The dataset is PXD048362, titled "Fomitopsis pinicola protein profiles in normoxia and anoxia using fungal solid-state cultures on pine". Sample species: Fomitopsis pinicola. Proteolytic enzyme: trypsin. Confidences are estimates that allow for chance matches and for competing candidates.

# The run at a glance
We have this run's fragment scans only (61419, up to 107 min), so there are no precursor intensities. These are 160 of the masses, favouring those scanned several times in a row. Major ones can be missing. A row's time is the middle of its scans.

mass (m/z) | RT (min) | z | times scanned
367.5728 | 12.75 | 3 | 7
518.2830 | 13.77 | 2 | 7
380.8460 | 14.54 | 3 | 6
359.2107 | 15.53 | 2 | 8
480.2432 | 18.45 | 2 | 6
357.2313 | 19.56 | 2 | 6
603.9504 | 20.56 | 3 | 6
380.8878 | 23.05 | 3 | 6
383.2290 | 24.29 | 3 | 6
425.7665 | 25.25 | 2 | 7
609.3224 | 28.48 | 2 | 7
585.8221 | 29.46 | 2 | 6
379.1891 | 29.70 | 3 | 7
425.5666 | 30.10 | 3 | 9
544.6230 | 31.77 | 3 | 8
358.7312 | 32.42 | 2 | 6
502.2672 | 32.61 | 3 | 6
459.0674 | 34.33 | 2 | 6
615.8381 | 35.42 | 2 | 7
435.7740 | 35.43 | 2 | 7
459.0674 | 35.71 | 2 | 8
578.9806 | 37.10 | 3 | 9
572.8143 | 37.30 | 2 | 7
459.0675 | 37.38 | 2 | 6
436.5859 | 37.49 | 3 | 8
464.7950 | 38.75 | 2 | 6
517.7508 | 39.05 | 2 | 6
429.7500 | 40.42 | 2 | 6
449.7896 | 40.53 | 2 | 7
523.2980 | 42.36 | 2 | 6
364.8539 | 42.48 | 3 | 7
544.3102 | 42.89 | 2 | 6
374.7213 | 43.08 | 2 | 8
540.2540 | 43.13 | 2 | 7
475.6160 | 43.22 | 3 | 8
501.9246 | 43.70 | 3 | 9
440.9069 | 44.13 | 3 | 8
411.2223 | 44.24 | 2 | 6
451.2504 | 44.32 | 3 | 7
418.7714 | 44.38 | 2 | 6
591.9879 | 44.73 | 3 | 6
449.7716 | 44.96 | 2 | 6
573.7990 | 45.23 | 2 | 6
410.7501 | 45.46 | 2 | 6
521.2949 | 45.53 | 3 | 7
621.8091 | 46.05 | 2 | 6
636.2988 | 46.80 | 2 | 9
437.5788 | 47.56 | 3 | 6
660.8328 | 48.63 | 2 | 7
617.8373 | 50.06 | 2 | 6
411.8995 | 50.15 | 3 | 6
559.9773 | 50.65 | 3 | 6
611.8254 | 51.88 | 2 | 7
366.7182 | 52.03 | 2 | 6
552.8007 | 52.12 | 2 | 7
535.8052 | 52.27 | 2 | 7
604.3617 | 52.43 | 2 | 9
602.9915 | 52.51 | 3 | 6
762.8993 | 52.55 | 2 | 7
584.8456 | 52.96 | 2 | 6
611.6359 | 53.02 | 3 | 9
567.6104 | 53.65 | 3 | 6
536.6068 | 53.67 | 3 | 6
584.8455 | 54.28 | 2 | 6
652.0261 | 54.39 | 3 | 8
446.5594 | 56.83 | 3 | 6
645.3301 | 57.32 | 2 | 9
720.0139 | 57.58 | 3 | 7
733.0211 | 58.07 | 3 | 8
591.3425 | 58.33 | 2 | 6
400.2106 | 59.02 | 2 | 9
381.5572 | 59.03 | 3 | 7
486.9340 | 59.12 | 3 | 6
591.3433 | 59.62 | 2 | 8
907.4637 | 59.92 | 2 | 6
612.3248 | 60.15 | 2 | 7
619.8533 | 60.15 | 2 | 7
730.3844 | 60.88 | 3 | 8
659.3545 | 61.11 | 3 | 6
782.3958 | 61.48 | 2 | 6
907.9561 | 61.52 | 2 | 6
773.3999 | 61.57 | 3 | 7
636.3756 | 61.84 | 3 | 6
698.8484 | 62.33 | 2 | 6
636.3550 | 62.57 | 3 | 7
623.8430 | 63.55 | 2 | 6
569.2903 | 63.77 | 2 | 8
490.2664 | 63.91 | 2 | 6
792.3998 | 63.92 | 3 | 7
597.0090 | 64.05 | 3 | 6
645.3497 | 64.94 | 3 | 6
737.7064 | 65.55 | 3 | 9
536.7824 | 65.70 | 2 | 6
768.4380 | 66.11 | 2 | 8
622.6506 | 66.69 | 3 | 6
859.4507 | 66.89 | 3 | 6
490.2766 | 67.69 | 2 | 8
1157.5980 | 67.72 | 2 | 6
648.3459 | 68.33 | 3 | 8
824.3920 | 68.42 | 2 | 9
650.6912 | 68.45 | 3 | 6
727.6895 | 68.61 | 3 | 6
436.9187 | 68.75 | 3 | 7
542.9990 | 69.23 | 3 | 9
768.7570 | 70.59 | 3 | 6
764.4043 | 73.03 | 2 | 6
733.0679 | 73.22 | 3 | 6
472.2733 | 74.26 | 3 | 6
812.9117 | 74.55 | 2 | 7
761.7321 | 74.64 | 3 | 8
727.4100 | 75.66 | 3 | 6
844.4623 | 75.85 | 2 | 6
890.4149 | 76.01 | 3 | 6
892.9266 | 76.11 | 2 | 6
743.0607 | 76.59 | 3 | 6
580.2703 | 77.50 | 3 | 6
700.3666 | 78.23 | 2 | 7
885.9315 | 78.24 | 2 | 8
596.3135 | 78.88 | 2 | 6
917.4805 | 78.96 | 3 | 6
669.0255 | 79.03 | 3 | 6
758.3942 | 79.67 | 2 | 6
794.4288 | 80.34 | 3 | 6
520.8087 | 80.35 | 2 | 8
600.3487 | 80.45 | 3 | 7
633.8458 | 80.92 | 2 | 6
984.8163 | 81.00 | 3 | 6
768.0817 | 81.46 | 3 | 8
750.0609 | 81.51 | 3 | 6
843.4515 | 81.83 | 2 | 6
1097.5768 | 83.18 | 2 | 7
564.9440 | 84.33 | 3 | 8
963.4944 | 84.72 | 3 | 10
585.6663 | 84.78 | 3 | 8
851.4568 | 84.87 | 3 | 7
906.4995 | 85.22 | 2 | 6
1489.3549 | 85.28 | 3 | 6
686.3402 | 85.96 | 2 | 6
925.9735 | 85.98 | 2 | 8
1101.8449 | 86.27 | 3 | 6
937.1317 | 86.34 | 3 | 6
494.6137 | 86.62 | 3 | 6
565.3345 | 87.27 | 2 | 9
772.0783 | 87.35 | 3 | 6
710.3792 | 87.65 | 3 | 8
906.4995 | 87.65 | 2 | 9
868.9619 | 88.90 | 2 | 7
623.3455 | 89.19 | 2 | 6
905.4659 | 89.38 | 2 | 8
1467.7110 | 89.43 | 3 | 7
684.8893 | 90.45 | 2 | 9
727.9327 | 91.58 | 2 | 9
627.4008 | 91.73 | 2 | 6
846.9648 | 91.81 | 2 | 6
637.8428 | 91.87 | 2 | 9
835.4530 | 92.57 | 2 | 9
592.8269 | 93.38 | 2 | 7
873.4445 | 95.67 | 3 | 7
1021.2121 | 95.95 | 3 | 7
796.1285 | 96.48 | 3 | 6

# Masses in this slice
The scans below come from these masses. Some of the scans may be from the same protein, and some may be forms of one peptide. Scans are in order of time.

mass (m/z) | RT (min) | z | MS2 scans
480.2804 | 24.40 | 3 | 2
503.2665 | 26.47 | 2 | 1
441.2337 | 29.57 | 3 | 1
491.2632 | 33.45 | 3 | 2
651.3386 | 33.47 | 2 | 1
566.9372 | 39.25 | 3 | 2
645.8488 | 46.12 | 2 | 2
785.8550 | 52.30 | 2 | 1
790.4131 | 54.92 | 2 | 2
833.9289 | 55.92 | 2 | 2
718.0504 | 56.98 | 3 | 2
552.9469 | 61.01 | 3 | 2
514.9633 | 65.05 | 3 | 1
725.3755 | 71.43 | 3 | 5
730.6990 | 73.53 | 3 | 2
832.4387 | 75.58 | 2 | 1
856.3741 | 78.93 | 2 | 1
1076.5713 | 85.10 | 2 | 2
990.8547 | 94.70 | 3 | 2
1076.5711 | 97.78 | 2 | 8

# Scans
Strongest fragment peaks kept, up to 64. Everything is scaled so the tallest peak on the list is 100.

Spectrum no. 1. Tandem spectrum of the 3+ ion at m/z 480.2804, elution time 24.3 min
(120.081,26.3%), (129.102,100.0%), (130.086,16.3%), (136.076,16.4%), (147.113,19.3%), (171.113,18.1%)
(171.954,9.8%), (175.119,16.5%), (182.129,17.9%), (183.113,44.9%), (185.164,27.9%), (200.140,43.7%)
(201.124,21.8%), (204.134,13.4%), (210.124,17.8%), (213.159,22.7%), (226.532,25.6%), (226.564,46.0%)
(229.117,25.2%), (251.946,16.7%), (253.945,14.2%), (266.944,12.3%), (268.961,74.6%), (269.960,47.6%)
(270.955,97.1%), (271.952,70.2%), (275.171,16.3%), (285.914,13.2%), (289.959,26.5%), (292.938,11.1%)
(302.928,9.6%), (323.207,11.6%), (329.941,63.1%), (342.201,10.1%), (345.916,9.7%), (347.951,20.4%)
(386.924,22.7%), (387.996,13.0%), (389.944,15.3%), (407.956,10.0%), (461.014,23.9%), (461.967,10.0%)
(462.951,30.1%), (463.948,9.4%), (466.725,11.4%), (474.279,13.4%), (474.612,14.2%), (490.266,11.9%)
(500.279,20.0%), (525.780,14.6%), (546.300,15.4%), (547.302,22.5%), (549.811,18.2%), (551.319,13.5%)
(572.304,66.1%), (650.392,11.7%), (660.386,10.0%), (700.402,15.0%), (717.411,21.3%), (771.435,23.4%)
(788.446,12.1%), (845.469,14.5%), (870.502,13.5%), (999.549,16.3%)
Possible sequences:
#1 QVIVEVAKPAEQK - 0.99
Source protein: RNA-binding domain-containing protein (FOMPIDRAFT_1040339, S8FQL4, Fomitopsis schrenkii)
Assigned peaks:
(120.081,26.3%) unassigned, (129.102,100.0%) y1-H2O, (130.086,16.3%) y1-NH3, (136.076,16.4%) unassigned, (147.113,19.3%) y1, (171.113,18.1%) unassigned
(171.954,9.8%) unassigned, (175.119,16.5%) unassigned, (182.129,17.9%) unassigned, (183.113,44.9%) unassigned, (185.164,27.9%) unassigned, (200.140,43.7%) a2
(201.124,21.8%) unassigned, (204.134,13.4%) unassigned, (210.124,17.8%) b2-H2O, (213.159,22.7%) unassigned, (226.532,25.6%) unassigned, (226.564,46.0%) unassigned
(229.117,25.2%) unassigned, (251.946,16.7%) unassigned, (253.945,14.2%) unassigned, (266.944,12.3%) unassigned, (268.961,74.6%) unassigned, (269.960,47.6%) unassigned
(270.955,97.1%) unassigned, (271.952,70.2%) unassigned, (275.171,16.3%) y2, (285.914,13.2%) unassigned, (289.959,26.5%) unassigned, (292.938,11.1%) unassigned
(302.928,9.6%) unassigned, (323.207,11.6%) b3-H2O, (329.941,63.1%) unassigned, (342.201,10.1%) int(IVE), (345.916,9.7%) unassigned, (347.951,20.4%) unassigned
(386.924,22.7%) unassigned, (387.996,13.0%) unassigned, (389.944,15.3%) unassigned, (407.956,10.0%) unassigned, (461.014,23.9%) unassigned, (461.967,10.0%) unassigned
(462.951,30.1%) unassigned, (463.948,9.4%) unassigned, (466.725,11.4%) unassigned, (474.279,13.4%) precursor-H2O+++, (474.612,14.2%) precursor-H2O+++ M+1, (490.266,11.9%) unassigned
(500.279,20.0%) y9++, (525.780,14.6%) unassigned, (546.300,15.4%) unassigned, (547.302,22.5%) unassigned, (549.811,18.2%) y10++, (551.319,13.5%) b5-H2O
(572.304,66.1%) y5, (650.392,11.7%) b6-H2O, (660.386,10.0%) unassigned, (700.402,15.0%) y6, (717.411,21.3%) unassigned, (771.435,23.4%) y7
(788.446,12.1%) unassigned, (845.469,14.5%) unassigned, (870.502,13.5%) y8, (999.549,16.3%) y9

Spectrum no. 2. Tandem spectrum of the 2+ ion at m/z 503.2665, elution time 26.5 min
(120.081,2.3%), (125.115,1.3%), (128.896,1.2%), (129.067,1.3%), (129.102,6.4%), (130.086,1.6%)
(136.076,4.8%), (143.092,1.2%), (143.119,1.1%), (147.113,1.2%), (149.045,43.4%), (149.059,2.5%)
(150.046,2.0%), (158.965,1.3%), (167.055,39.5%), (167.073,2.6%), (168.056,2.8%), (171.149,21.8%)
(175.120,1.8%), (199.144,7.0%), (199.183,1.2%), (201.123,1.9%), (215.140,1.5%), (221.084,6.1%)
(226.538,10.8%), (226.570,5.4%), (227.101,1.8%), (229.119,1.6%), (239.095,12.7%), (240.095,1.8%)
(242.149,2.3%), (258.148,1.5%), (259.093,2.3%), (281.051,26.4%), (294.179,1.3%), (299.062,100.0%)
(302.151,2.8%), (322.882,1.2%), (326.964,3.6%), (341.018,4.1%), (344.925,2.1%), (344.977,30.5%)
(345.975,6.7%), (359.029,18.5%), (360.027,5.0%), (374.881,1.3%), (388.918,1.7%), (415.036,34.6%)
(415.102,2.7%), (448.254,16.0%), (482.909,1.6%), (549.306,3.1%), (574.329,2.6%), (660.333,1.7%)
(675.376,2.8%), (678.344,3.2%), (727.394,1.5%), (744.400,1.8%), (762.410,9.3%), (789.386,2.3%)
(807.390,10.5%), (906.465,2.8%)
Possible sequences:
#1 VVEETPGFK - 0.90
Source protein: RNA-binding domain-containing protein (FOMPIDRAFT_1040339, S8FQL4, Fomitopsis schrenkii)
Assigned peaks:
(120.081,2.3%) immonium F, (125.115,1.3%) unassigned, (128.896,1.2%) unassigned, (129.067,1.3%) unassigned, (129.102,6.4%) y1-H2O, (130.086,1.6%) y1-NH3
(136.076,4.8%) unassigned, (143.092,1.2%) unassigned, (143.119,1.1%) unassigned, (147.113,1.2%) y1, (149.045,43.4%) unassigned, (149.059,2.5%) unassigned
(150.046,2.0%) unassigned, (158.965,1.3%) unassigned, (167.055,39.5%) unassigned, (167.073,2.6%) unassigned, (168.056,2.8%) unassigned, (171.149,21.8%) a2
(175.120,1.8%) unassigned, (199.144,7.0%) b2, (199.183,1.2%) unassigned, (201.123,1.9%) unassigned, (215.140,1.5%) unassigned, (221.084,6.1%) unassigned
(226.538,10.8%) unassigned, (226.570,5.4%) unassigned, (227.101,1.8%) unassigned, (229.119,1.6%) unassigned, (239.095,12.7%) unassigned, (240.095,1.8%) unassigned
(242.149,2.3%) unassigned, (258.148,1.5%) unassigned, (259.093,2.3%) unassigned, (281.051,26.4%) unassigned, (294.179,1.3%) y2, (299.062,100.0%) unassigned
(302.151,2.8%) unassigned, (322.882,1.2%) unassigned, (326.964,3.6%) unassigned, (341.018,4.1%) unassigned, (344.925,2.1%) unassigned, (344.977,30.5%) unassigned
(345.975,6.7%) unassigned, (359.029,18.5%) unassigned, (360.027,5.0%) unassigned, (374.881,1.3%) unassigned, (388.918,1.7%) unassigned, (415.036,34.6%) unassigned
(415.102,2.7%) unassigned, (448.254,16.0%) y4, (482.909,1.6%) unassigned, (549.306,3.1%) y5, (574.329,2.6%) unassigned, (660.333,1.7%) y6-H2O
(675.376,2.8%) unassigned, (678.344,3.2%) y6, (727.394,1.5%) unassigned, (744.400,1.8%) unassigned, (762.410,9.3%) unassigned, (789.386,2.3%) y7-H2O
(807.390,10.5%) y7, (906.465,2.8%) y8
Probable second peptide in the scan: AGISTTLNAR (2+, m/z 502.28): b2 129.067, y1 175.120, b3 242.149, y5 574.329, y6 675.376, y7 762.410

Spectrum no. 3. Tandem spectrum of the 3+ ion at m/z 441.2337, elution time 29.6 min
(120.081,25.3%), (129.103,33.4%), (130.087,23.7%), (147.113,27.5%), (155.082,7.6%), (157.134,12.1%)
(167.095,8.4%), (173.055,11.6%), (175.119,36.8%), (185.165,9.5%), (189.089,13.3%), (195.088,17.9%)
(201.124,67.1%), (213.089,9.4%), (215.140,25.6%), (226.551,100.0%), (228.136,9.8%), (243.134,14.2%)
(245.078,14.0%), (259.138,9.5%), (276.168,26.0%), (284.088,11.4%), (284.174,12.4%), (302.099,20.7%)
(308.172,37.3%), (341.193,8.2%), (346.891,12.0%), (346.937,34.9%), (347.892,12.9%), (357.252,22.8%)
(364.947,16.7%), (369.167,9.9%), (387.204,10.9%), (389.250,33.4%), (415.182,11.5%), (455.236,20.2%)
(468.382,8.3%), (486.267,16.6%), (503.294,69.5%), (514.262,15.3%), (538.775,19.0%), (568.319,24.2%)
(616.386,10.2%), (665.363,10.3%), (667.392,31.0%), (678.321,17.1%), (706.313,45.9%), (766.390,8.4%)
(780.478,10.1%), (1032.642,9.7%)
Possible sequences:
#1 LGHPDGELNLTR - 0.99
Source protein: L-lactate dehydrogenase (cytochrome) (FOMPIDRAFT_1049707, S8FG25, Fomitopsis schrenkii)
Assigned peaks:
(120.081,25.3%) unassigned, (129.103,33.4%) unassigned, (130.087,23.7%) unassigned, (147.113,27.5%) unassigned, (155.082,7.6%) unassigned, (157.134,12.1%) unassigned
(167.095,8.4%) unassigned, (173.055,11.6%) unassigned, (175.119,36.8%) y1, (185.165,9.5%) unassigned, (189.089,13.3%) unassigned, (195.088,17.9%) unassigned
(201.124,67.1%) unassigned, (213.089,9.4%) unassigned, (215.140,25.6%) unassigned, (226.551,100.0%) unassigned, (228.136,9.8%) unassigned, (243.134,14.2%) unassigned
(245.078,14.0%) unassigned, (259.138,9.5%) y2-NH3, (276.168,26.0%) y2, (284.088,11.4%) int(DGE-H2O), (284.174,12.4%) unassigned, (302.099,20.7%) int(DGE)
(308.172,37.3%) b3, (341.193,8.2%) unassigned, (346.891,12.0%) unassigned, (346.937,34.9%) unassigned, (347.892,12.9%) unassigned, (357.252,22.8%) unassigned
(364.947,16.7%) unassigned, (369.167,9.9%) unassigned, (387.204,10.9%) unassigned, (389.250,33.4%) y3, (415.182,11.5%) int(DGEL), (455.236,20.2%) unassigned
(468.382,8.3%) unassigned, (486.267,16.6%) y4-NH3, (503.294,69.5%) y4, (514.262,15.3%) unassigned, (538.775,19.0%) unassigned, (568.319,24.2%) unassigned
(616.386,10.2%) y5, (665.363,10.3%) unassigned, (667.392,31.0%) unassigned, (678.321,17.1%) a7, (706.313,45.9%) b7, (766.390,8.4%) unassigned
(780.478,10.1%) unassigned, (1032.642,9.7%) unassigned

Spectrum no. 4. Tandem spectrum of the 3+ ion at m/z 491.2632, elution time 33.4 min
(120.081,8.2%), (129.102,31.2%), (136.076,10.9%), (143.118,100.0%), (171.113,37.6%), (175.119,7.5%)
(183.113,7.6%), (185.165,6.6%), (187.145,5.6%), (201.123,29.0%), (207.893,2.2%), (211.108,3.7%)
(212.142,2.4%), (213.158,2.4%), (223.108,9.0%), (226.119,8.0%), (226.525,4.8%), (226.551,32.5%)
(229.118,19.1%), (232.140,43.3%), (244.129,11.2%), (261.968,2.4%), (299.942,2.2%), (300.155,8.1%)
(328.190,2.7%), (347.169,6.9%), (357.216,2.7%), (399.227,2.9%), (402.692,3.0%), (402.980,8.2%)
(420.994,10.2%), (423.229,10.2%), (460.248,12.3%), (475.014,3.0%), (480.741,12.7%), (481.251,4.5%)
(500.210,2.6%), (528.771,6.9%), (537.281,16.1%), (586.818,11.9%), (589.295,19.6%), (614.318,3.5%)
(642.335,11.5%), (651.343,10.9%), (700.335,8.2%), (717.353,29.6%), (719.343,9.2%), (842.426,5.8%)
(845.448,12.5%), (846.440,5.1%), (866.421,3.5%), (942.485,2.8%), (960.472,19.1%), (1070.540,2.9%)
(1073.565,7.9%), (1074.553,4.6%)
Possible sequences:
#1 AVEVLDKQELDGR - 0.99
Source protein: RNA-binding domain-containing protein (FOMPIDRAFT_1040339, S8FQL4, Fomitopsis schrenkii)
Assigned peaks:
(120.081,8.2%) unassigned, (129.102,31.2%) unassigned, (136.076,10.9%) unassigned, (143.118,100.0%) a2, (171.113,37.6%) b2, (175.119,7.5%) y1
(183.113,7.6%) unassigned, (185.165,6.6%) unassigned, (187.145,5.6%) unassigned, (201.123,29.0%) int(VE-CO), (207.893,2.2%) unassigned, (211.108,3.7%) int(VE-H2O)
(212.142,2.4%) unassigned, (213.158,2.4%) unassigned, (223.108,9.0%) unassigned, (226.119,8.0%) unassigned, (226.525,4.8%) unassigned, (226.551,32.5%) unassigned
(229.118,19.1%) int(VE), (232.140,43.3%) y2, (244.129,11.2%) int(DK), (261.968,2.4%) unassigned, (299.942,2.2%) unassigned, (300.155,8.1%) b3
(328.190,2.7%) unassigned, (347.169,6.9%) y3, (357.216,2.7%) int(LDK), (399.227,2.9%) b4, (402.692,3.0%) unassigned, (402.980,8.2%) unassigned
(420.994,10.2%) unassigned, (423.229,10.2%) y7++, (460.248,12.3%) y4, (475.014,3.0%) unassigned, (480.741,12.7%) y8++, (481.251,4.5%) unassigned
(500.210,2.6%) unassigned, (528.771,6.9%) y9-NH3++, (537.281,16.1%) y9++, (586.818,11.9%) y10++, (589.295,19.6%) y5, (614.318,3.5%) unassigned
(642.335,11.5%) y11-H2O++, (651.343,10.9%) y11++, (700.335,8.2%) y6-NH3, (717.353,29.6%) y6, (719.343,9.2%) unassigned, (842.426,5.8%) unassigned
(845.448,12.5%) y7, (846.440,5.1%) unassigned, (866.421,3.5%) unassigned, (942.485,2.8%) unassigned, (960.472,19.1%) y8, (1070.540,2.9%) unassigned
(1073.565,7.9%) y9, (1074.553,4.6%) unassigned

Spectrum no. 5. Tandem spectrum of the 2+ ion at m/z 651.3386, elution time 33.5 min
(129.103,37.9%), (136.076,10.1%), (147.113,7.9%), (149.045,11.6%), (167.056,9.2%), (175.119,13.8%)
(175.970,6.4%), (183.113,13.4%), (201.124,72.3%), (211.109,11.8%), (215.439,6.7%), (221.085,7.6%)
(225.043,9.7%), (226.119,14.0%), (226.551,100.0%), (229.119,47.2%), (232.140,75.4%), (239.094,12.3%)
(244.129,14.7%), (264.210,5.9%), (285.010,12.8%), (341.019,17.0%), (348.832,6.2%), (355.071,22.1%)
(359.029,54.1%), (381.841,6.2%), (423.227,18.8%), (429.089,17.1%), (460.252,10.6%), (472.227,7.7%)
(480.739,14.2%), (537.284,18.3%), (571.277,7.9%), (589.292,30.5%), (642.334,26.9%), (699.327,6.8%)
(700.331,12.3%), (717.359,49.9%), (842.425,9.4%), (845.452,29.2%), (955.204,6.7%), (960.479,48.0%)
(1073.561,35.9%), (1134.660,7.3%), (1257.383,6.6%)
Against scan 4, this peptide measures about 170.11 Da lighter. Recurring here: scan 4's y5, y6, y7, y7++, y8, y8++, y9 and y9++. Moved by the same mass: that scan's b4 to 229.119 (b2 here).
Possible sequences:
#1 EVLDKQELDGR - 0.99
Source protein: RNA-binding domain-containing protein (FOMPIDRAFT_1040339, S8FQL4, Fomitopsis schrenkii)
Assigned peaks:
(129.103,37.9%) unassigned, (136.076,10.1%) unassigned, (147.113,7.9%) unassigned, (149.045,11.6%) unassigned, (167.056,9.2%) unassigned, (175.119,13.8%) y1
(175.970,6.4%) unassigned, (183.113,13.4%) unassigned, (201.124,72.3%) a2, (211.109,11.8%) b2-H2O, (215.439,6.7%) unassigned, (221.085,7.6%) unassigned
(225.043,9.7%) unassigned, (226.119,14.0%) unassigned, (226.551,100.0%) unassigned, (229.119,47.2%) b2, (232.140,75.4%) y2, (239.094,12.3%) unassigned
(244.129,14.7%) int(DK), (264.210,5.9%) unassigned, (285.010,12.8%) unassigned, (341.019,17.0%) unassigned, (348.832,6.2%) unassigned, (355.071,22.1%) unassigned
(359.029,54.1%) unassigned, (381.841,6.2%) unassigned, (423.227,18.8%) y7++, (429.089,17.1%) unassigned, (460.252,10.6%) y4, (472.227,7.7%) y8-NH3++
(480.739,14.2%) y8++, (537.284,18.3%) y9++, (571.277,7.9%) y5-H2O, (589.292,30.5%) y5, (642.334,26.9%) precursor-H2O++, (699.327,6.8%) unassigned
(700.331,12.3%) y6-NH3, (717.359,49.9%) y6, (842.425,9.4%) b7, (845.452,29.2%) y7, (955.204,6.7%) unassigned, (960.479,48.0%) y8
(1073.561,35.9%) y9, (1134.660,7.3%) unassigned, (1257.383,6.6%) unassigned

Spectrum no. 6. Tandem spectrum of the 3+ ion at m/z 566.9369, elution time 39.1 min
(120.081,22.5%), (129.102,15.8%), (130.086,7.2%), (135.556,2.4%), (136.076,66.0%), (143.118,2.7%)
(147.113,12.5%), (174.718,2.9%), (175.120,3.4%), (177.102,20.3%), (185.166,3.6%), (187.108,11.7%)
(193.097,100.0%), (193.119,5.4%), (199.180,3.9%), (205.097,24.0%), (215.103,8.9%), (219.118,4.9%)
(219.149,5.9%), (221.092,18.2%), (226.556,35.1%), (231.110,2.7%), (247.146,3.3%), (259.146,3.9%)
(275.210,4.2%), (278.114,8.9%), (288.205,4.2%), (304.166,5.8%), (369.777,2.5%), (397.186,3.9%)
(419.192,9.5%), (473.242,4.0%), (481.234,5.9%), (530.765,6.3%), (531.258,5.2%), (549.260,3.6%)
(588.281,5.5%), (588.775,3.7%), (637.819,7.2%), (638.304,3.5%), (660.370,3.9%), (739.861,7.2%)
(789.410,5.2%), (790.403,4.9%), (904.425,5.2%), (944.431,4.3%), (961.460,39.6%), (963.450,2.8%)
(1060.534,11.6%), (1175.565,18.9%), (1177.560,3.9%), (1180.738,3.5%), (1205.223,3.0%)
Possible sequences:
#1 GYGFVDVGDEEQQKK - 0.99
Source protein: RNA-binding domain-containing protein (FOMPIDRAFT_1040339, S8FQL4, Fomitopsis schrenkii)
Assigned peaks:
(120.081,22.5%) immonium F, (129.102,15.8%) y1-H2O, (130.086,7.2%) y1-NH3, (135.556,2.4%) unassigned, (136.076,66.0%) immonium Y, (143.118,2.7%) unassigned
(147.113,12.5%) y1, (174.718,2.9%) unassigned, (175.120,3.4%) unassigned, (177.102,20.3%) int(GF-CO), (185.166,3.6%) unassigned, (187.108,11.7%) int(VD-CO)
(193.097,100.0%) a2, (193.119,5.4%) unassigned, (199.180,3.9%) unassigned, (205.097,24.0%) int(GF), (215.103,8.9%) int(VD), (219.118,4.9%) unassigned
(219.149,5.9%) int(FV-CO), (221.092,18.2%) b2, (226.556,35.1%) unassigned, (231.110,2.7%) unassigned, (247.146,3.3%) int(FV), (259.146,3.9%) unassigned
(275.210,4.2%) y2, (278.114,8.9%) b3, (288.205,4.2%) unassigned, (304.166,5.8%) int(GFV), (369.777,2.5%) unassigned, (397.186,3.9%) unassigned
(419.192,9.5%) int(GFVD), (473.242,4.0%) unassigned, (481.234,5.9%) y8++, (530.765,6.3%) y9++, (531.258,5.2%) unassigned, (549.260,3.6%) unassigned
(588.281,5.5%) y10++, (588.775,3.7%) unassigned, (637.819,7.2%) y11++, (638.304,3.5%) unassigned, (660.370,3.9%) y5, (739.861,7.2%) y13++
(789.410,5.2%) y6, (790.403,4.9%) unassigned, (904.425,5.2%) unassigned, (944.431,4.3%) y8-NH3, (961.460,39.6%) y8, (963.450,2.8%) unassigned
(1060.534,11.6%) y9, (1175.565,18.9%) y10, (1177.560,3.9%) unassigned, (1180.738,3.5%) unassigned, (1205.223,3.0%) unassigned

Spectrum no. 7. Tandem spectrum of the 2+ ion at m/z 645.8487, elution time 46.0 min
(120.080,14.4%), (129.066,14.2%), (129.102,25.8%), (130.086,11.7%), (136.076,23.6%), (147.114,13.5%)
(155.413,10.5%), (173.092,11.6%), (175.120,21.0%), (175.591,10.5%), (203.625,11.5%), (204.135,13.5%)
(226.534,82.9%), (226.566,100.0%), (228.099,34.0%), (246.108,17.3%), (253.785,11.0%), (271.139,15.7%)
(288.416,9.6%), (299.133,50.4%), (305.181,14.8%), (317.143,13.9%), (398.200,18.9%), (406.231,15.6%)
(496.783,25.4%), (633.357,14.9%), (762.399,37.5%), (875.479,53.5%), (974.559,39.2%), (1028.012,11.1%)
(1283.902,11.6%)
Possible sequences:
#1 SGTAVIENLTTGK - 0.99
Source protein: Aspergillopepsin (FOMPIDRAFT_1119172, S8EAB0, Fomitopsis schrenkii)
Assigned peaks:
(120.080,14.4%) unassigned, (129.066,14.2%) unassigned, (129.102,25.8%) y1-H2O, (130.086,11.7%) y1-NH3, (136.076,23.6%) unassigned, (147.114,13.5%) y1
(155.413,10.5%) unassigned, (173.092,11.6%) int(TA), (175.120,21.0%) unassigned, (175.591,10.5%) unassigned, (203.625,11.5%) unassigned, (204.135,13.5%) y2
(226.534,82.9%) unassigned, (226.566,100.0%) unassigned, (228.099,34.0%) b3-H2O, (246.108,17.3%) b3, (253.785,11.0%) unassigned, (271.139,15.7%) unassigned
(288.416,9.6%) unassigned, (299.133,50.4%) b4-H2O, (305.181,14.8%) y3, (317.143,13.9%) b4, (398.200,18.9%) b5-H2O, (406.231,15.6%) y4
(496.783,25.4%) unassigned, (633.357,14.9%) y6, (762.399,37.5%) y7, (875.479,53.5%) y8, (974.559,39.2%) y9, (1028.012,11.1%) unassigned
(1283.902,11.6%) unassigned

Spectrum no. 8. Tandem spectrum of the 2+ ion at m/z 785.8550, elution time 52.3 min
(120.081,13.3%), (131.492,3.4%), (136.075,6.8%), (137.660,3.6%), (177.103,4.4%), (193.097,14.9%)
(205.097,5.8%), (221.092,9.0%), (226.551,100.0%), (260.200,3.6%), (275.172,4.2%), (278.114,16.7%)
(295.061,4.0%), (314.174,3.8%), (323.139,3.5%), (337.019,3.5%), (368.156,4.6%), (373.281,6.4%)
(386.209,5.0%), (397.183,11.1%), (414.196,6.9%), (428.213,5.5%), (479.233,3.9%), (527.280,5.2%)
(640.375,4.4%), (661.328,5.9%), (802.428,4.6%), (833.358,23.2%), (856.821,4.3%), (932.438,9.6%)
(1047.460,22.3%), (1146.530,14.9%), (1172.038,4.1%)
Against scan 6, this peptide measures about 128.09 Da lighter. Shared peaks include that scan's b2 and b3. Shifted by that mass: scan 6's y6 to 661.328 (y5 here), y8 to 833.358 (y7 here), y9 to 932.438 (y8 here), y10 to 1047.460 (y9 here).
Possible sequences:
#1 GYGFVDVGDEEQQK - 0.99
Source protein: RNA-binding domain-containing protein (FOMPIDRAFT_1040339, S8FQL4, Fomitopsis schrenkii)
Assigned peaks:
(120.081,13.3%) immonium F, (131.492,3.4%) unassigned, (136.075,6.8%) immonium Y, (137.660,3.6%) unassigned, (177.103,4.4%) int(GF-CO), (193.097,14.9%) a2
(205.097,5.8%) int(GF), (221.092,9.0%) b2, (226.551,100.0%) unassigned, (260.200,3.6%) unassigned, (275.172,4.2%) y2, (278.114,16.7%) b3
(295.061,4.0%) unassigned, (314.174,3.8%) int(VDV), (323.139,3.5%) unassigned, (337.019,3.5%) unassigned, (368.156,4.6%) unassigned, (373.281,6.4%) unassigned
(386.209,5.0%) y3-NH3, (397.183,11.1%) unassigned, (414.196,6.9%) unassigned, (428.213,5.5%) unassigned, (479.233,3.9%) unassigned, (527.280,5.2%) unassigned
(640.375,4.4%) unassigned, (661.328,5.9%) y5, (802.428,4.6%) unassigned, (833.358,23.2%) y7, (856.821,4.3%) unassigned, (932.438,9.6%) y8
(1047.460,22.3%) y9, (1146.530,14.9%) y10, (1172.038,4.1%) unassigned

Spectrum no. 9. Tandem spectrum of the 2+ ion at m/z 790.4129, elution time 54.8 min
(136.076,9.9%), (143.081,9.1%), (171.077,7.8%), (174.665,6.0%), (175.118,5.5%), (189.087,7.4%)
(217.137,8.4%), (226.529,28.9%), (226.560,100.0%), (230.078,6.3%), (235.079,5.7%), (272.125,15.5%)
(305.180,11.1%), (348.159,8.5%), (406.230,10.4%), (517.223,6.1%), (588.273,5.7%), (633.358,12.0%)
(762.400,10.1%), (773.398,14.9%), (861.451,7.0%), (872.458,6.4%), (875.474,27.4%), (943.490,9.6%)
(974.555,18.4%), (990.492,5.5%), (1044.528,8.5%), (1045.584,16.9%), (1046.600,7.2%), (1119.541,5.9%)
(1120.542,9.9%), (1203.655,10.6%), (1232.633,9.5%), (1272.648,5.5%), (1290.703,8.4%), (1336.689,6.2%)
Relative to scan 7, this peptide measures about 289.13 Da heavier. Recurring here: scan 7's y3, y4, y6, y7, y8 and y9.
Possible sequences:
#1 STTSGTAVIENLTTGK - 0.99
Source protein: Aspergillopepsin (FOMPIDRAFT_1119172, S8EAB0, Fomitopsis schrenkii)
Assigned peaks:
(136.076,9.9%) unassigned, (143.081,9.1%) unassigned, (171.077,7.8%) b2-H2O, (174.665,6.0%) unassigned, (175.118,5.5%) unassigned, (189.087,7.4%) b2
(217.137,8.4%) unassigned, (226.529,28.9%) unassigned, (226.560,100.0%) unassigned, (230.078,6.3%) unassigned, (235.079,5.7%) unassigned, (272.125,15.5%) b3-H2O
(305.180,11.1%) y3, (348.159,8.5%) unassigned, (406.230,10.4%) y4, (517.223,6.1%) b6-H2O, (588.273,5.7%) b7-H2O, (633.358,12.0%) y6
(762.400,10.1%) y7, (773.398,14.9%) unassigned, (861.451,7.0%) unassigned, (872.458,6.4%) unassigned, (875.474,27.4%) y8, (943.490,9.6%) unassigned
(974.555,18.4%) y9, (990.492,5.5%) unassigned, (1044.528,8.5%) unassigned, (1045.584,16.9%) y10, (1046.600,7.2%) unassigned, (1119.541,5.9%) unassigned
(1120.542,9.9%) unassigned, (1203.655,10.6%) y12, (1232.633,9.5%) unassigned, (1272.648,5.5%) unassigned, (1290.703,8.4%) y13, (1336.689,6.2%) unassigned

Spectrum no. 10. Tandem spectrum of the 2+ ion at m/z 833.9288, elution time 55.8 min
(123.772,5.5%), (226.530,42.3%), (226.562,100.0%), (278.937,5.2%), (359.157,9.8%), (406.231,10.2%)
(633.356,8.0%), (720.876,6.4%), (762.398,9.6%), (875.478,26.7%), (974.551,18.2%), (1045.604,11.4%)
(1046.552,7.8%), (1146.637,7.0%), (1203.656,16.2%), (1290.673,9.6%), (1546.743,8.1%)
Compared with scan 9, this peptide measures about 87.03 Da heavier. Shared peaks include scan 9's y4, y6, y7, y8, y9 and y12.
Possible sequences:
#1 SSTTSGTAVIENLTTGK - 0.99
Source protein: Aspergillopepsin (FOMPIDRAFT_1119172, S8EAB0, Fomitopsis schrenkii)
Assigned peaks:
(123.772,5.5%) unassigned, (226.530,42.3%) unassigned, (226.562,100.0%) unassigned, (278.937,5.2%) unassigned, (359.157,9.8%) b4-H2O, (406.231,10.2%) y4
(633.356,8.0%) y6, (720.876,6.4%) unassigned, (762.398,9.6%) y7, (875.478,26.7%) y8, (974.551,18.2%) y9, (1045.604,11.4%) unassigned
(1046.552,7.8%) unassigned, (1146.637,7.0%) y11, (1203.656,16.2%) y12, (1290.673,9.6%) unassigned, (1546.743,8.1%) unassigned

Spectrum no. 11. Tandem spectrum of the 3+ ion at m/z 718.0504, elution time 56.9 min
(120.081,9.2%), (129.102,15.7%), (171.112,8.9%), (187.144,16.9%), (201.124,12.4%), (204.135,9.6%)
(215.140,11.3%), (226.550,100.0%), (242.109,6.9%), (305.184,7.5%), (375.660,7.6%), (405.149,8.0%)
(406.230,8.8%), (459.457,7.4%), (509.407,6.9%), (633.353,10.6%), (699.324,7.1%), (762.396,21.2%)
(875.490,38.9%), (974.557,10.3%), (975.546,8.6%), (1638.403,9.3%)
Compared with scan 10, the neutral mass is about 485.29 Da heavier. Recurring here: scan 10's y4, y6, y7, y8 and y9.
Possible sequences:
#1 LTVTASSTTSGTAVIENLTTGK - 0.90
Source protein: Aspergillopepsin (FOMPIDRAFT_1119172, S8EAB0, Fomitopsis schrenkii)
Assigned peaks:
(120.081,9.2%) unassigned, (129.102,15.7%) y1-H2O, (171.112,8.9%) unassigned, (187.144,16.9%) a2, (201.124,12.4%) unassigned, (204.135,9.6%) y2
(215.140,11.3%) b2, (226.550,100.0%) unassigned, (242.109,6.9%) unassigned, (305.184,7.5%) y3, (375.660,7.6%) unassigned, (405.149,8.0%) unassigned
(406.230,8.8%) y4, (459.457,7.4%) unassigned, (509.407,6.9%) unassigned, (633.353,10.6%) y6, (699.324,7.1%) unassigned, (762.396,21.2%) y7
(875.490,38.9%) y8, (974.557,10.3%) y9, (975.546,8.6%) unassigned, (1638.403,9.3%) unassigned

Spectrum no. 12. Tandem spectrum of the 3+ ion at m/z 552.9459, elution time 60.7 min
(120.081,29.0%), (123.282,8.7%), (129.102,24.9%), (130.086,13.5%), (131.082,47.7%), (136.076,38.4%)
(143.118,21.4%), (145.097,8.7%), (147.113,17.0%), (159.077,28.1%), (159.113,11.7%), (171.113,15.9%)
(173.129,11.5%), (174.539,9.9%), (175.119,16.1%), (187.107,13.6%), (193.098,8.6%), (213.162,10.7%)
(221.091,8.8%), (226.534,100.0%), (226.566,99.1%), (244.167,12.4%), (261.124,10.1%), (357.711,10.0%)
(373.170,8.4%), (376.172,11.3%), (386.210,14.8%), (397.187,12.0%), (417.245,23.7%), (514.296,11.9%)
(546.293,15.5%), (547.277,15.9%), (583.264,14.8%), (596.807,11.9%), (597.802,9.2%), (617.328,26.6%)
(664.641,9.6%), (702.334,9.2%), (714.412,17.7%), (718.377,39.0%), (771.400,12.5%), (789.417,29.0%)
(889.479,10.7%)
Possible sequences:
#1 SAGYGFVSVATAEAAQK - 0.90
Source protein: RNA-binding domain-containing protein (FOMPIDRAFT_1040339, S8FQL4, Fomitopsis schrenkii)
Assigned peaks:
(120.081,29.0%) immonium F, (123.282,8.7%) unassigned, (129.102,24.9%) y1-H2O, (130.086,13.5%) y1-NH3, (131.082,47.7%) a2, (136.076,38.4%) immonium Y
(143.118,21.4%) unassigned, (145.097,8.7%) unassigned, (147.113,17.0%) y1, (159.077,28.1%) b2, (159.113,11.7%) unassigned, (171.113,15.9%) unassigned
(173.129,11.5%) unassigned, (174.539,9.9%) unassigned, (175.119,16.1%) unassigned, (187.107,13.6%) unassigned, (193.098,8.6%) unassigned, (213.162,10.7%) unassigned
(221.091,8.8%) unassigned, (226.534,100.0%) unassigned, (226.566,99.1%) unassigned, (244.167,12.4%) unassigned, (261.124,10.1%) unassigned, (357.711,10.0%) unassigned
(373.170,8.4%) unassigned, (376.172,11.3%) unassigned, (386.210,14.8%) y8-H2O++, (397.187,12.0%) unassigned, (417.245,23.7%) y4, (514.296,11.9%) unassigned
(546.293,15.5%) y5, (547.277,15.9%) precursor-NH3+++, (583.264,14.8%) unassigned, (596.807,11.9%) unassigned, (597.802,9.2%) unassigned, (617.328,26.6%) y6
(664.641,9.6%) unassigned, (702.334,9.2%) unassigned, (714.412,17.7%) unassigned, (718.377,39.0%) y7, (771.400,12.5%) y8-H2O, (789.417,29.0%) y8
(889.479,10.7%) unassigned

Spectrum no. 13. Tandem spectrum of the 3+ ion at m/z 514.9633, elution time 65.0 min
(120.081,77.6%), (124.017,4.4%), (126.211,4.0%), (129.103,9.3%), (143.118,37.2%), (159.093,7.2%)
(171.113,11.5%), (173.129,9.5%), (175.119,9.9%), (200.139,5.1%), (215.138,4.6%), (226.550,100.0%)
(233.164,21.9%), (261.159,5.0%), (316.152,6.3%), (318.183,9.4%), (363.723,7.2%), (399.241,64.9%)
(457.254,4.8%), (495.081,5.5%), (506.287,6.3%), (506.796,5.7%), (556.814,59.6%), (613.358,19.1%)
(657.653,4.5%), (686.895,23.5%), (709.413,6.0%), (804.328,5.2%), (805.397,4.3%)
Possible sequences:
#1 GLFITVDAPQLGRR - 0.99
Source protein: L-lactate dehydrogenase (cytochrome) (FOMPIDRAFT_1049707, S8FG25, Fomitopsis schrenkii)
Assigned peaks:
(120.081,77.6%) immonium F, (124.017,4.4%) unassigned, (126.211,4.0%) unassigned, (129.103,9.3%) unassigned, (143.118,37.2%) a2, (159.093,7.2%) unassigned
(171.113,11.5%) b2, (173.129,9.5%) unassigned, (175.119,9.9%) y1, (200.139,5.1%) unassigned, (215.138,4.6%) int(IT), (226.550,100.0%) unassigned
(233.164,21.9%) int(LF-CO), (261.159,5.0%) int(LF), (316.152,6.3%) int(TVD), (318.183,9.4%) b3, (363.723,7.2%) y6++, (399.241,64.9%) y7++
(457.254,4.8%) unassigned, (495.081,5.5%) unassigned, (506.287,6.3%) y9++, (506.796,5.7%) unassigned, (556.814,59.6%) y10++, (613.358,19.1%) y11++
(657.653,4.5%) unassigned, (686.895,23.5%) y12++, (709.413,6.0%) y6-NH3, (804.328,5.2%) unassigned, (805.397,4.3%) unassigned

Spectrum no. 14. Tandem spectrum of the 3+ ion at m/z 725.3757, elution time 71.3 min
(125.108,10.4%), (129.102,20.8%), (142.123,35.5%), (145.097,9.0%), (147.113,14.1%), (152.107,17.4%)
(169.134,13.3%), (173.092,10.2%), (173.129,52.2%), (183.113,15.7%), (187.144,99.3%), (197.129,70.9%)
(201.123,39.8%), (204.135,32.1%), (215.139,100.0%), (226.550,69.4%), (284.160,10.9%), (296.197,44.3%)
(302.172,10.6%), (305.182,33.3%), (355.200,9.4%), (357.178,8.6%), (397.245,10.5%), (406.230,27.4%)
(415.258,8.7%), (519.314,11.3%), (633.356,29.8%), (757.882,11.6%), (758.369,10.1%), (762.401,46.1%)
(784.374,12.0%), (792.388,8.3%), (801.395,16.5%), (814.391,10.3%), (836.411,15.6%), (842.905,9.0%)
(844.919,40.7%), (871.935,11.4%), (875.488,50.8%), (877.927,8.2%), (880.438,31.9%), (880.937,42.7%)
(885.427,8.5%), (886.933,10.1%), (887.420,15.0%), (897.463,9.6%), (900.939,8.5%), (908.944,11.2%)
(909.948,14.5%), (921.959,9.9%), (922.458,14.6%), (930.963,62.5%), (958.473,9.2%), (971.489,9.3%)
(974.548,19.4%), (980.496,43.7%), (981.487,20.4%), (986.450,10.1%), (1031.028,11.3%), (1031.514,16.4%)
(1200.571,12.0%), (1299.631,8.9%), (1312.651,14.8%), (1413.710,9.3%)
Possible sequences: no reliable match

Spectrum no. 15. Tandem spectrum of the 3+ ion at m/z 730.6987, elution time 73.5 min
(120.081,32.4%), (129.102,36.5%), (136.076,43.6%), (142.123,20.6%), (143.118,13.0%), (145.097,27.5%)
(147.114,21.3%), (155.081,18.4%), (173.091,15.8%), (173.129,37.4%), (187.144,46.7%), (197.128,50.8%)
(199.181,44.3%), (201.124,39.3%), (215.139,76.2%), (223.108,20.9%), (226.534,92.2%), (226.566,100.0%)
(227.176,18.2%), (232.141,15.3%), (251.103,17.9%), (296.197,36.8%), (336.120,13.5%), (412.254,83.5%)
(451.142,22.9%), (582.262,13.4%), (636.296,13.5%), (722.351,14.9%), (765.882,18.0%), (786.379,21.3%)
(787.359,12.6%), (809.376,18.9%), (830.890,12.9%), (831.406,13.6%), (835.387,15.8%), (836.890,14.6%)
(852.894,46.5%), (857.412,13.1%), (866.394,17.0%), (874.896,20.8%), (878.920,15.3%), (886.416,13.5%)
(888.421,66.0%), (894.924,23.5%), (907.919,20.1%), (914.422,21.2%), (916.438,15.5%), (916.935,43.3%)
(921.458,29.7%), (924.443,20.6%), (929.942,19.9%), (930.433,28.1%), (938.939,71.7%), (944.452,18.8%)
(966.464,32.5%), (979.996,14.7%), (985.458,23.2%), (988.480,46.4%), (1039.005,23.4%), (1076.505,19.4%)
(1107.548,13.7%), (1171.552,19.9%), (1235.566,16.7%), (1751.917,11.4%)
Possible sequences:
#1 LTVTASSTTSGTAVIENLTTGK with a calcium ion in place of two protons (+37.947 Da); the site is not settled - 0.40
Source protein: Aspergillopepsin (FOMPIDRAFT_1119172, S8EAB0, Fomitopsis schrenkii), if the peptide is right
Assigned peaks:
(120.081,32.4%) unassigned, (129.102,36.5%) y1-H2O, (136.076,43.6%) unassigned, (142.123,20.6%) unassigned, (143.118,13.0%) unassigned, (145.097,27.5%) unassigned
(147.114,21.3%) y1, (155.081,18.4%) unassigned, (173.091,15.8%) unassigned, (173.129,37.4%) unassigned, (187.144,46.7%) a2, (197.128,50.8%) b2-H2O
(199.181,44.3%) unassigned, (201.124,39.3%) unassigned, (215.139,76.2%) b2, (223.108,20.9%) unassigned, (226.534,92.2%) unassigned, (226.566,100.0%) unassigned
(227.176,18.2%) unassigned, (232.141,15.3%) unassigned, (251.103,17.9%) unassigned, (296.197,36.8%) b3-H2O, (336.120,13.5%) unassigned, (412.254,83.5%) unassigned
(451.142,22.9%) unassigned, (582.262,13.4%) unassigned, (636.296,13.5%) unassigned, (722.351,14.9%) unassigned, (765.882,18.0%) y15++, (786.379,21.3%) unassigned
(787.359,12.6%) unassigned, (809.376,18.9%) y16++, (830.890,12.9%) unassigned, (831.406,13.6%) unassigned, (835.387,15.8%) unassigned, (836.890,14.6%) unassigned
(852.894,46.5%) y17++, (857.412,13.1%) unassigned, (866.394,17.0%) unassigned, (874.896,20.8%) unassigned, (878.920,15.3%) unassigned, (886.416,13.5%) unassigned
(888.421,66.0%) y18++, (894.924,23.5%) unassigned, (907.919,20.1%) unassigned, (914.422,21.2%) unassigned, (916.438,15.5%) unassigned, (916.935,43.3%) unassigned
(921.458,29.7%) unassigned, (924.443,20.6%) unassigned, (929.942,19.9%) y19-H2O++, (930.433,28.1%) y19-NH3++, (938.939,71.7%) y19++, (944.452,18.8%) unassigned
(966.464,32.5%) unassigned, (979.996,14.7%) unassigned, (985.458,23.2%) unassigned, (988.480,46.4%) y20++, (1039.005,23.4%) y21++, (1076.505,19.4%) unassigned
(1107.548,13.7%) b12, (1171.552,19.9%) unassigned, (1235.566,16.7%) unassigned, (1751.917,11.4%) unassigned

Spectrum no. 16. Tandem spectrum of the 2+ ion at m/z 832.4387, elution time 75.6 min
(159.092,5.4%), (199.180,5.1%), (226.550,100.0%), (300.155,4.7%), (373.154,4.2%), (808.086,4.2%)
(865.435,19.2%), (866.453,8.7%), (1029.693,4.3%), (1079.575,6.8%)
Possible sequences:
#1 LGEWVTIPTTYAGGAK - 0.60
Source protein: 1-(5-phosphoribosyl)-5-[(5-phosphoribosylamino)methylideneamino] imidazole-4-carboxamide isomerase (FOMPIDRAFT_1023037, S8FUV5, Fomitopsis schrenkii), if the peptide is right
Assigned peaks:
(159.092,5.4%) immonium W, (199.180,5.1%) unassigned, (226.550,100.0%) unassigned, (300.155,4.7%) b3, (373.154,4.2%) int(GEW), (808.086,4.2%) unassigned
(865.435,19.2%) y9, (866.453,8.7%) unassigned, (1029.693,4.3%) unassigned, (1079.575,6.8%) y11

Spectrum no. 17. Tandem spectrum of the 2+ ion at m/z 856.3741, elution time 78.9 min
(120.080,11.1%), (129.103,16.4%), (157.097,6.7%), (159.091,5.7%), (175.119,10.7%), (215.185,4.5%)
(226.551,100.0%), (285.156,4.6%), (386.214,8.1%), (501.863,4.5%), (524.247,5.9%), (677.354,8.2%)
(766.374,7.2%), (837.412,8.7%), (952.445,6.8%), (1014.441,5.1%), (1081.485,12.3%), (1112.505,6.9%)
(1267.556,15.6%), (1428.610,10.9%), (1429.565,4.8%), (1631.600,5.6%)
Possible sequences:
#1 GVQC[+57.0215]WEDALEAYDR - 0.99
Source protein: L-lactate dehydrogenase (cytochrome) (FOMPIDRAFT_1049707, S8FG25, Fomitopsis schrenkii)
Assigned peaks:
(120.080,11.1%) unassigned, (129.103,16.4%) a2, (157.097,6.7%) b2, (159.091,5.7%) immonium W, (175.119,10.7%) y1, (215.185,4.5%) unassigned
(226.551,100.0%) unassigned, (285.156,4.6%) b3, (386.214,8.1%) unassigned, (501.863,4.5%) unassigned, (524.247,5.9%) y4, (677.354,8.2%) unassigned
(766.374,7.2%) y6, (837.412,8.7%) y7, (952.445,6.8%) y8, (1014.441,5.1%) unassigned, (1081.485,12.3%) y9, (1112.505,6.9%) unassigned
(1267.556,15.6%) y10, (1428.610,10.9%) unassigned, (1429.565,4.8%) unassigned, (1631.600,5.6%) unassigned

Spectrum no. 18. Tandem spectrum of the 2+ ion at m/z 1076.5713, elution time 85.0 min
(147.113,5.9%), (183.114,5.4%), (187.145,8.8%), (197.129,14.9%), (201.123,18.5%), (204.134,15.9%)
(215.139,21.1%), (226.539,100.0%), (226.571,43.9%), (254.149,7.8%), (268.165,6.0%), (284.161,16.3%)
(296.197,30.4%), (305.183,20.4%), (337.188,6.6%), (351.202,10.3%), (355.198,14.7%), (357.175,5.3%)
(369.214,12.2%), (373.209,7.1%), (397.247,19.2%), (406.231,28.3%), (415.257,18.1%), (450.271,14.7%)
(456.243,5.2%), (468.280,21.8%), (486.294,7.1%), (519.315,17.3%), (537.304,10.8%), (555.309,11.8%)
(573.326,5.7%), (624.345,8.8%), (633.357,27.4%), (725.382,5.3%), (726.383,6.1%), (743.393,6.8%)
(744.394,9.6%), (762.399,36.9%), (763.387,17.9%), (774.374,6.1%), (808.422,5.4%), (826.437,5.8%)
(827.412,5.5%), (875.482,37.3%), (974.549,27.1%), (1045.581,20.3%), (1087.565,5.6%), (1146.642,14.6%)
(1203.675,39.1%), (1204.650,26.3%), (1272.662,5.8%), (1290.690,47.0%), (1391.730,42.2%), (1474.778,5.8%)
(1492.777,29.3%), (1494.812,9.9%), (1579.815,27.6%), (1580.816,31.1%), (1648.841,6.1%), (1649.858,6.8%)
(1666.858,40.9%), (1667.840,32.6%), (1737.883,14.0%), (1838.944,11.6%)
Same neutral mass as scan 11, at another charge, but 28 min later. The peaks in common include scan 11's b2, y2, y3, y4, y6, y7, y8 and y9.
Possible sequences:
#1 LTVTASSTTSGTAVIENLTTGK - 0.99
Source protein: Aspergillopepsin (FOMPIDRAFT_1119172, S8EAB0, Fomitopsis schrenkii)
Assigned peaks:
(147.113,5.9%) y1, (183.114,5.4%) int(TV-H2O), (187.145,8.8%) a2, (197.129,14.9%) b2-H2O, (201.123,18.5%) int(TV), (204.134,15.9%) y2
(215.139,21.1%) b2, (226.539,100.0%) unassigned, (226.571,43.9%) unassigned, (254.149,7.8%) unassigned, (268.165,6.0%) unassigned, (284.161,16.3%) unassigned
(296.197,30.4%) b3-H2O, (305.183,20.4%) y3, (337.188,6.6%) unassigned, (351.202,10.3%) unassigned, (355.198,14.7%) unassigned, (357.175,5.3%) int(IEN)
(369.214,12.2%) unassigned, (373.209,7.1%) int(TVTA), (397.247,19.2%) b4-H2O, (406.231,28.3%) y4, (415.257,18.1%) b4, (450.271,14.7%) unassigned
(456.243,5.2%) int(VIEN), (468.280,21.8%) b5-H2O, (486.294,7.1%) b5, (519.315,17.3%) y5, (537.304,10.8%) unassigned, (555.309,11.8%) b6-H2O
(573.326,5.7%) b6, (624.345,8.8%) unassigned, (633.357,27.4%) y6, (725.382,5.3%) unassigned, (726.383,6.1%) unassigned, (743.393,6.8%) b8-H2O
(744.394,9.6%) y7-H2O, (762.399,36.9%) y7, (763.387,17.9%) unassigned, (774.374,6.1%) unassigned, (808.422,5.4%) unassigned, (826.437,5.8%) unassigned
(827.412,5.5%) unassigned, (875.482,37.3%) y8, (974.549,27.1%) y9, (1045.581,20.3%) y10, (1087.565,5.6%) unassigned, (1146.642,14.6%) y11
(1203.675,39.1%) y12, (1204.650,26.3%) unassigned, (1272.662,5.8%) y13-H2O, (1290.690,47.0%) y13, (1391.730,42.2%) y14, (1474.778,5.8%) y15-H2O
(1492.777,29.3%) y15, (1494.812,9.9%) unassigned, (1579.815,27.6%) y16, (1580.816,31.1%) y16 M+1, (1648.841,6.1%) y17-H2O, (1649.858,6.8%) y17-H2O M+1
(1666.858,40.9%) y17, (1667.840,32.6%) unassigned, (1737.883,14.0%) y18, (1838.944,11.6%) y19

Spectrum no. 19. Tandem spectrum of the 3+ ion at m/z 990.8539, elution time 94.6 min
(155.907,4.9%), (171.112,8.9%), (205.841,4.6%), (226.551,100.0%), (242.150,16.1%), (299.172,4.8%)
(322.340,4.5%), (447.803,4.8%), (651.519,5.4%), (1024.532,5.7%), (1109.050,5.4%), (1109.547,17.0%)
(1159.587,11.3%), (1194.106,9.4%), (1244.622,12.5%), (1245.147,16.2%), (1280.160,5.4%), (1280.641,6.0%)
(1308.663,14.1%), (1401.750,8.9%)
Possible sequences:
#1 AVALGATAVGIGRPFLYAFSAYGQEGVER - 0.90
Source protein: L-lactate dehydrogenase (cytochrome) (FOMPIDRAFT_1049707, S8FG25, Fomitopsis schrenkii)
Assigned peaks:
(155.907,4.9%) unassigned, (171.112,8.9%) b2, (205.841,4.6%) unassigned, (226.551,100.0%) unassigned, (242.150,16.1%) b3, (299.172,4.8%) unassigned
(322.340,4.5%) unassigned, (447.803,4.8%) unassigned, (651.519,5.4%) unassigned, (1024.532,5.7%) unassigned, (1109.050,5.4%) y20++, (1109.547,17.0%) unassigned
(1159.587,11.3%) unassigned, (1194.106,9.4%) y22++, (1244.622,12.5%) y23++, (1245.147,16.2%) unassigned, (1280.160,5.4%) y24++, (1280.641,6.0%) unassigned
(1308.663,14.1%) y25++, (1401.750,8.9%) unassigned

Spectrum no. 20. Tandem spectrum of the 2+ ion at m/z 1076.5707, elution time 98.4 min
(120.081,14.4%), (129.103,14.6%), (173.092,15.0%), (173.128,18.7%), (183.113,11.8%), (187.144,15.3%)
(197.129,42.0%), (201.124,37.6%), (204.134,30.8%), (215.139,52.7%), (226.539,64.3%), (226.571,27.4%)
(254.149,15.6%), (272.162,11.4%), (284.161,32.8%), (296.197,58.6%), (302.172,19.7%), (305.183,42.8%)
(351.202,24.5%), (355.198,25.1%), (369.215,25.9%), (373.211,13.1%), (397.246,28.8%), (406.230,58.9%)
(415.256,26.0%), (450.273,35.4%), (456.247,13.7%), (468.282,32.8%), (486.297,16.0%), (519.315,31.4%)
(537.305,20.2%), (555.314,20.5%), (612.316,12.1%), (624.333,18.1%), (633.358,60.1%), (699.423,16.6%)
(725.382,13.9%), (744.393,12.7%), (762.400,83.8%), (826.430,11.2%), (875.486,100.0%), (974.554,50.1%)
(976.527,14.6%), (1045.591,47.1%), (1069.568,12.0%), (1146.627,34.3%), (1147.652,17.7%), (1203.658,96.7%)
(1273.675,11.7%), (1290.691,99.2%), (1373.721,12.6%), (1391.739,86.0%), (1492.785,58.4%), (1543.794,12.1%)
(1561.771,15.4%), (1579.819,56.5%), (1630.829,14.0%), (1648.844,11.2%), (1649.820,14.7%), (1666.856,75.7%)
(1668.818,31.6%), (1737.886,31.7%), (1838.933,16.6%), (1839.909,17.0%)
The same precursor as scan 18, but 13 min later. Recurring here: that scan's y12, y13, y14, y15, y16, y17, y18 and y19.
Possible sequences:
#1 LTVTASSTTSGTAVIENLTTGK - 0.99
Source protein: Aspergillopepsin (FOMPIDRAFT_1119172, S8EAB0, Fomitopsis schrenkii)
Assigned peaks:
(120.081,14.4%) unassigned, (129.103,14.6%) y1-H2O, (173.092,15.0%) int(TA), (173.128,18.7%) int(TV-CO), (183.113,11.8%) int(TV-H2O), (187.144,15.3%) a2
(197.129,42.0%) b2-H2O, (201.124,37.6%) int(TV), (204.134,30.8%) y2, (215.139,52.7%) b2, (226.539,64.3%) unassigned, (226.571,27.4%) unassigned
(254.149,15.6%) int(VTA-H2O), (272.162,11.4%) int(VTA), (284.161,32.8%) int(TVT-H2O), (296.197,58.6%) b3-H2O, (302.172,19.7%) int(TVT), (305.183,42.8%) y3
(351.202,24.5%) unassigned, (355.198,25.1%) unassigned, (369.215,25.9%) unassigned, (373.211,13.1%) int(TVTA), (397.246,28.8%) b4-H2O, (406.230,58.9%) y4
(415.256,26.0%) b4, (450.273,35.4%) unassigned, (456.247,13.7%) int(VIEN), (468.282,32.8%) b5-H2O, (486.297,16.0%) b5, (519.315,31.4%) y5
(537.305,20.2%) unassigned, (555.314,20.5%) b6-H2O, (612.316,12.1%) unassigned, (624.333,18.1%) unassigned, (633.358,60.1%) y6, (699.423,16.6%) unassigned
(725.382,13.9%) unassigned, (744.393,12.7%) y7-H2O, (762.400,83.8%) y7, (826.430,11.2%) unassigned, (875.486,100.0%) y8, (974.554,50.1%) y9
(976.527,14.6%) unassigned, (1045.591,47.1%) y10, (1069.568,12.0%) unassigned, (1146.627,34.3%) unassigned, (1147.652,17.7%) unassigned, (1203.658,96.7%) y12
(1273.675,11.7%) y13-NH3, (1290.691,99.2%) y13, (1373.721,12.6%) y14-H2O, (1391.739,86.0%) y14, (1492.785,58.4%) y15, (1543.794,12.1%) unassigned
(1561.771,15.4%) unassigned, (1579.819,56.5%) y16, (1630.829,14.0%) unassigned, (1648.844,11.2%) y17-H2O, (1649.820,14.7%) y17-NH3, (1666.856,75.7%) y17
(1668.818,31.6%) unassigned, (1737.886,31.7%) y18, (1838.933,16.6%) y19, (1839.909,17.0%) unassigned

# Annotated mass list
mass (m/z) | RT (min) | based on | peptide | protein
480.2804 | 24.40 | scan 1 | QVIVEVAKPAEQK | RNA-binding domain-containing protein (S8FQL4)
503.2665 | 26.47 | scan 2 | VVEETPGFK | RNA-binding domain-containing protein (S8FQL4)
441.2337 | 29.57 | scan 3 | LGHPDGELNLTR | L-lactate dehydrogenase (cytochrome) (S8FG25)
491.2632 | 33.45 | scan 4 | AVEVLDKQELDGR | RNA-binding domain-containing protein (S8FQL4)
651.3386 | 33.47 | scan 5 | EVLDKQELDGR | RNA-binding domain-containing protein (S8FQL4)
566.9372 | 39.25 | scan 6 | GYGFVDVGDEEQQKK | RNA-binding domain-containing protein (S8FQL4)
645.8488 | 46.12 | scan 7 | SGTAVIENLTTGK | Aspergillopepsin (S8EAB0)
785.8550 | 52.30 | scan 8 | GYGFVDVGDEEQQK | RNA-binding domain-containing protein (S8FQL4)
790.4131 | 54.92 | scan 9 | STTSGTAVIENLTTGK | Aspergillopepsin (S8EAB0)
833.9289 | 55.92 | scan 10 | SSTTSGTAVIENLTTGK | Aspergillopepsin (S8EAB0)
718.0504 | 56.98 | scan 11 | LTVTASSTTSGTAVIENLTTGK | Aspergillopepsin (S8EAB0)
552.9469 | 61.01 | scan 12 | SAGYGFVSVATAEAAQK | RNA-binding domain-containing protein (S8FQL4)
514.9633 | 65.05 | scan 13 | GLFITVDAPQLGRR | L-lactate dehydrogenase (cytochrome) (S8FG25)
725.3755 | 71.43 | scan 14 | not assigned | -
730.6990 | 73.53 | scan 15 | LTVTASSTTSGTAVIENLTTGK plus a calcium ion in place of two protons (+37.947 Da), site not determined (only a guess) | Aspergillopepsin (S8EAB0), if the peptide is right
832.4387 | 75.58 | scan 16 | LGEWVTIPTTYAGGAK (uncertain) | 1-(5-phosphoribosyl)-5-[(5-phosphoribosylamino)methylideneamino] imidazole-4-carboxamide isomerase (S8FUV5), if the peptide is right
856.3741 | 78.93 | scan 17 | GVQC[+57.0215]WEDALEAYDR | L-lactate dehydrogenase (cytochrome) (S8FG25)
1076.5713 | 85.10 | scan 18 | LTVTASSTTSGTAVIENLTTGK | Aspergillopepsin (S8EAB0)
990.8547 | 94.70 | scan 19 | AVALGATAVGIGRPFLYAFSAYGQEGVER | L-lactate dehydrogenase (cytochrome) (S8FG25)
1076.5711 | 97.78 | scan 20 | LTVTASSTTSGTAVIENLTTGK | Aspergillopepsin (S8EAB0)

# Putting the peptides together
- Scans 1, 2, 4, 5, 6, 8 and 12: 7 peptides of RNA-binding domain-containing protein (FOMPIDRAFT_1040339, S8FQL4, Fomitopsis schrenkii). These scans cover residues 22-30, 68-110 and 274-288 of its 682 residues.
- Scans 3, 13, 17 and 19: 4 peptides of L-lactate dehydrogenase (cytochrome) (FOMPIDRAFT_1049707, S8FG25, Fomitopsis schrenkii). These scans cover residues 190-201, 260-273, 336-349 and 411-439 of its 505 residues.
- Scans 7, 9, 10, 11, 18 and 20: 4 peptides of Aspergillopepsin (FOMPIDRAFT_1119172, S8EAB0, Fomitopsis schrenkii). These scans cover residues 154-175 of its 259 residues. Scan 15 may belong here too.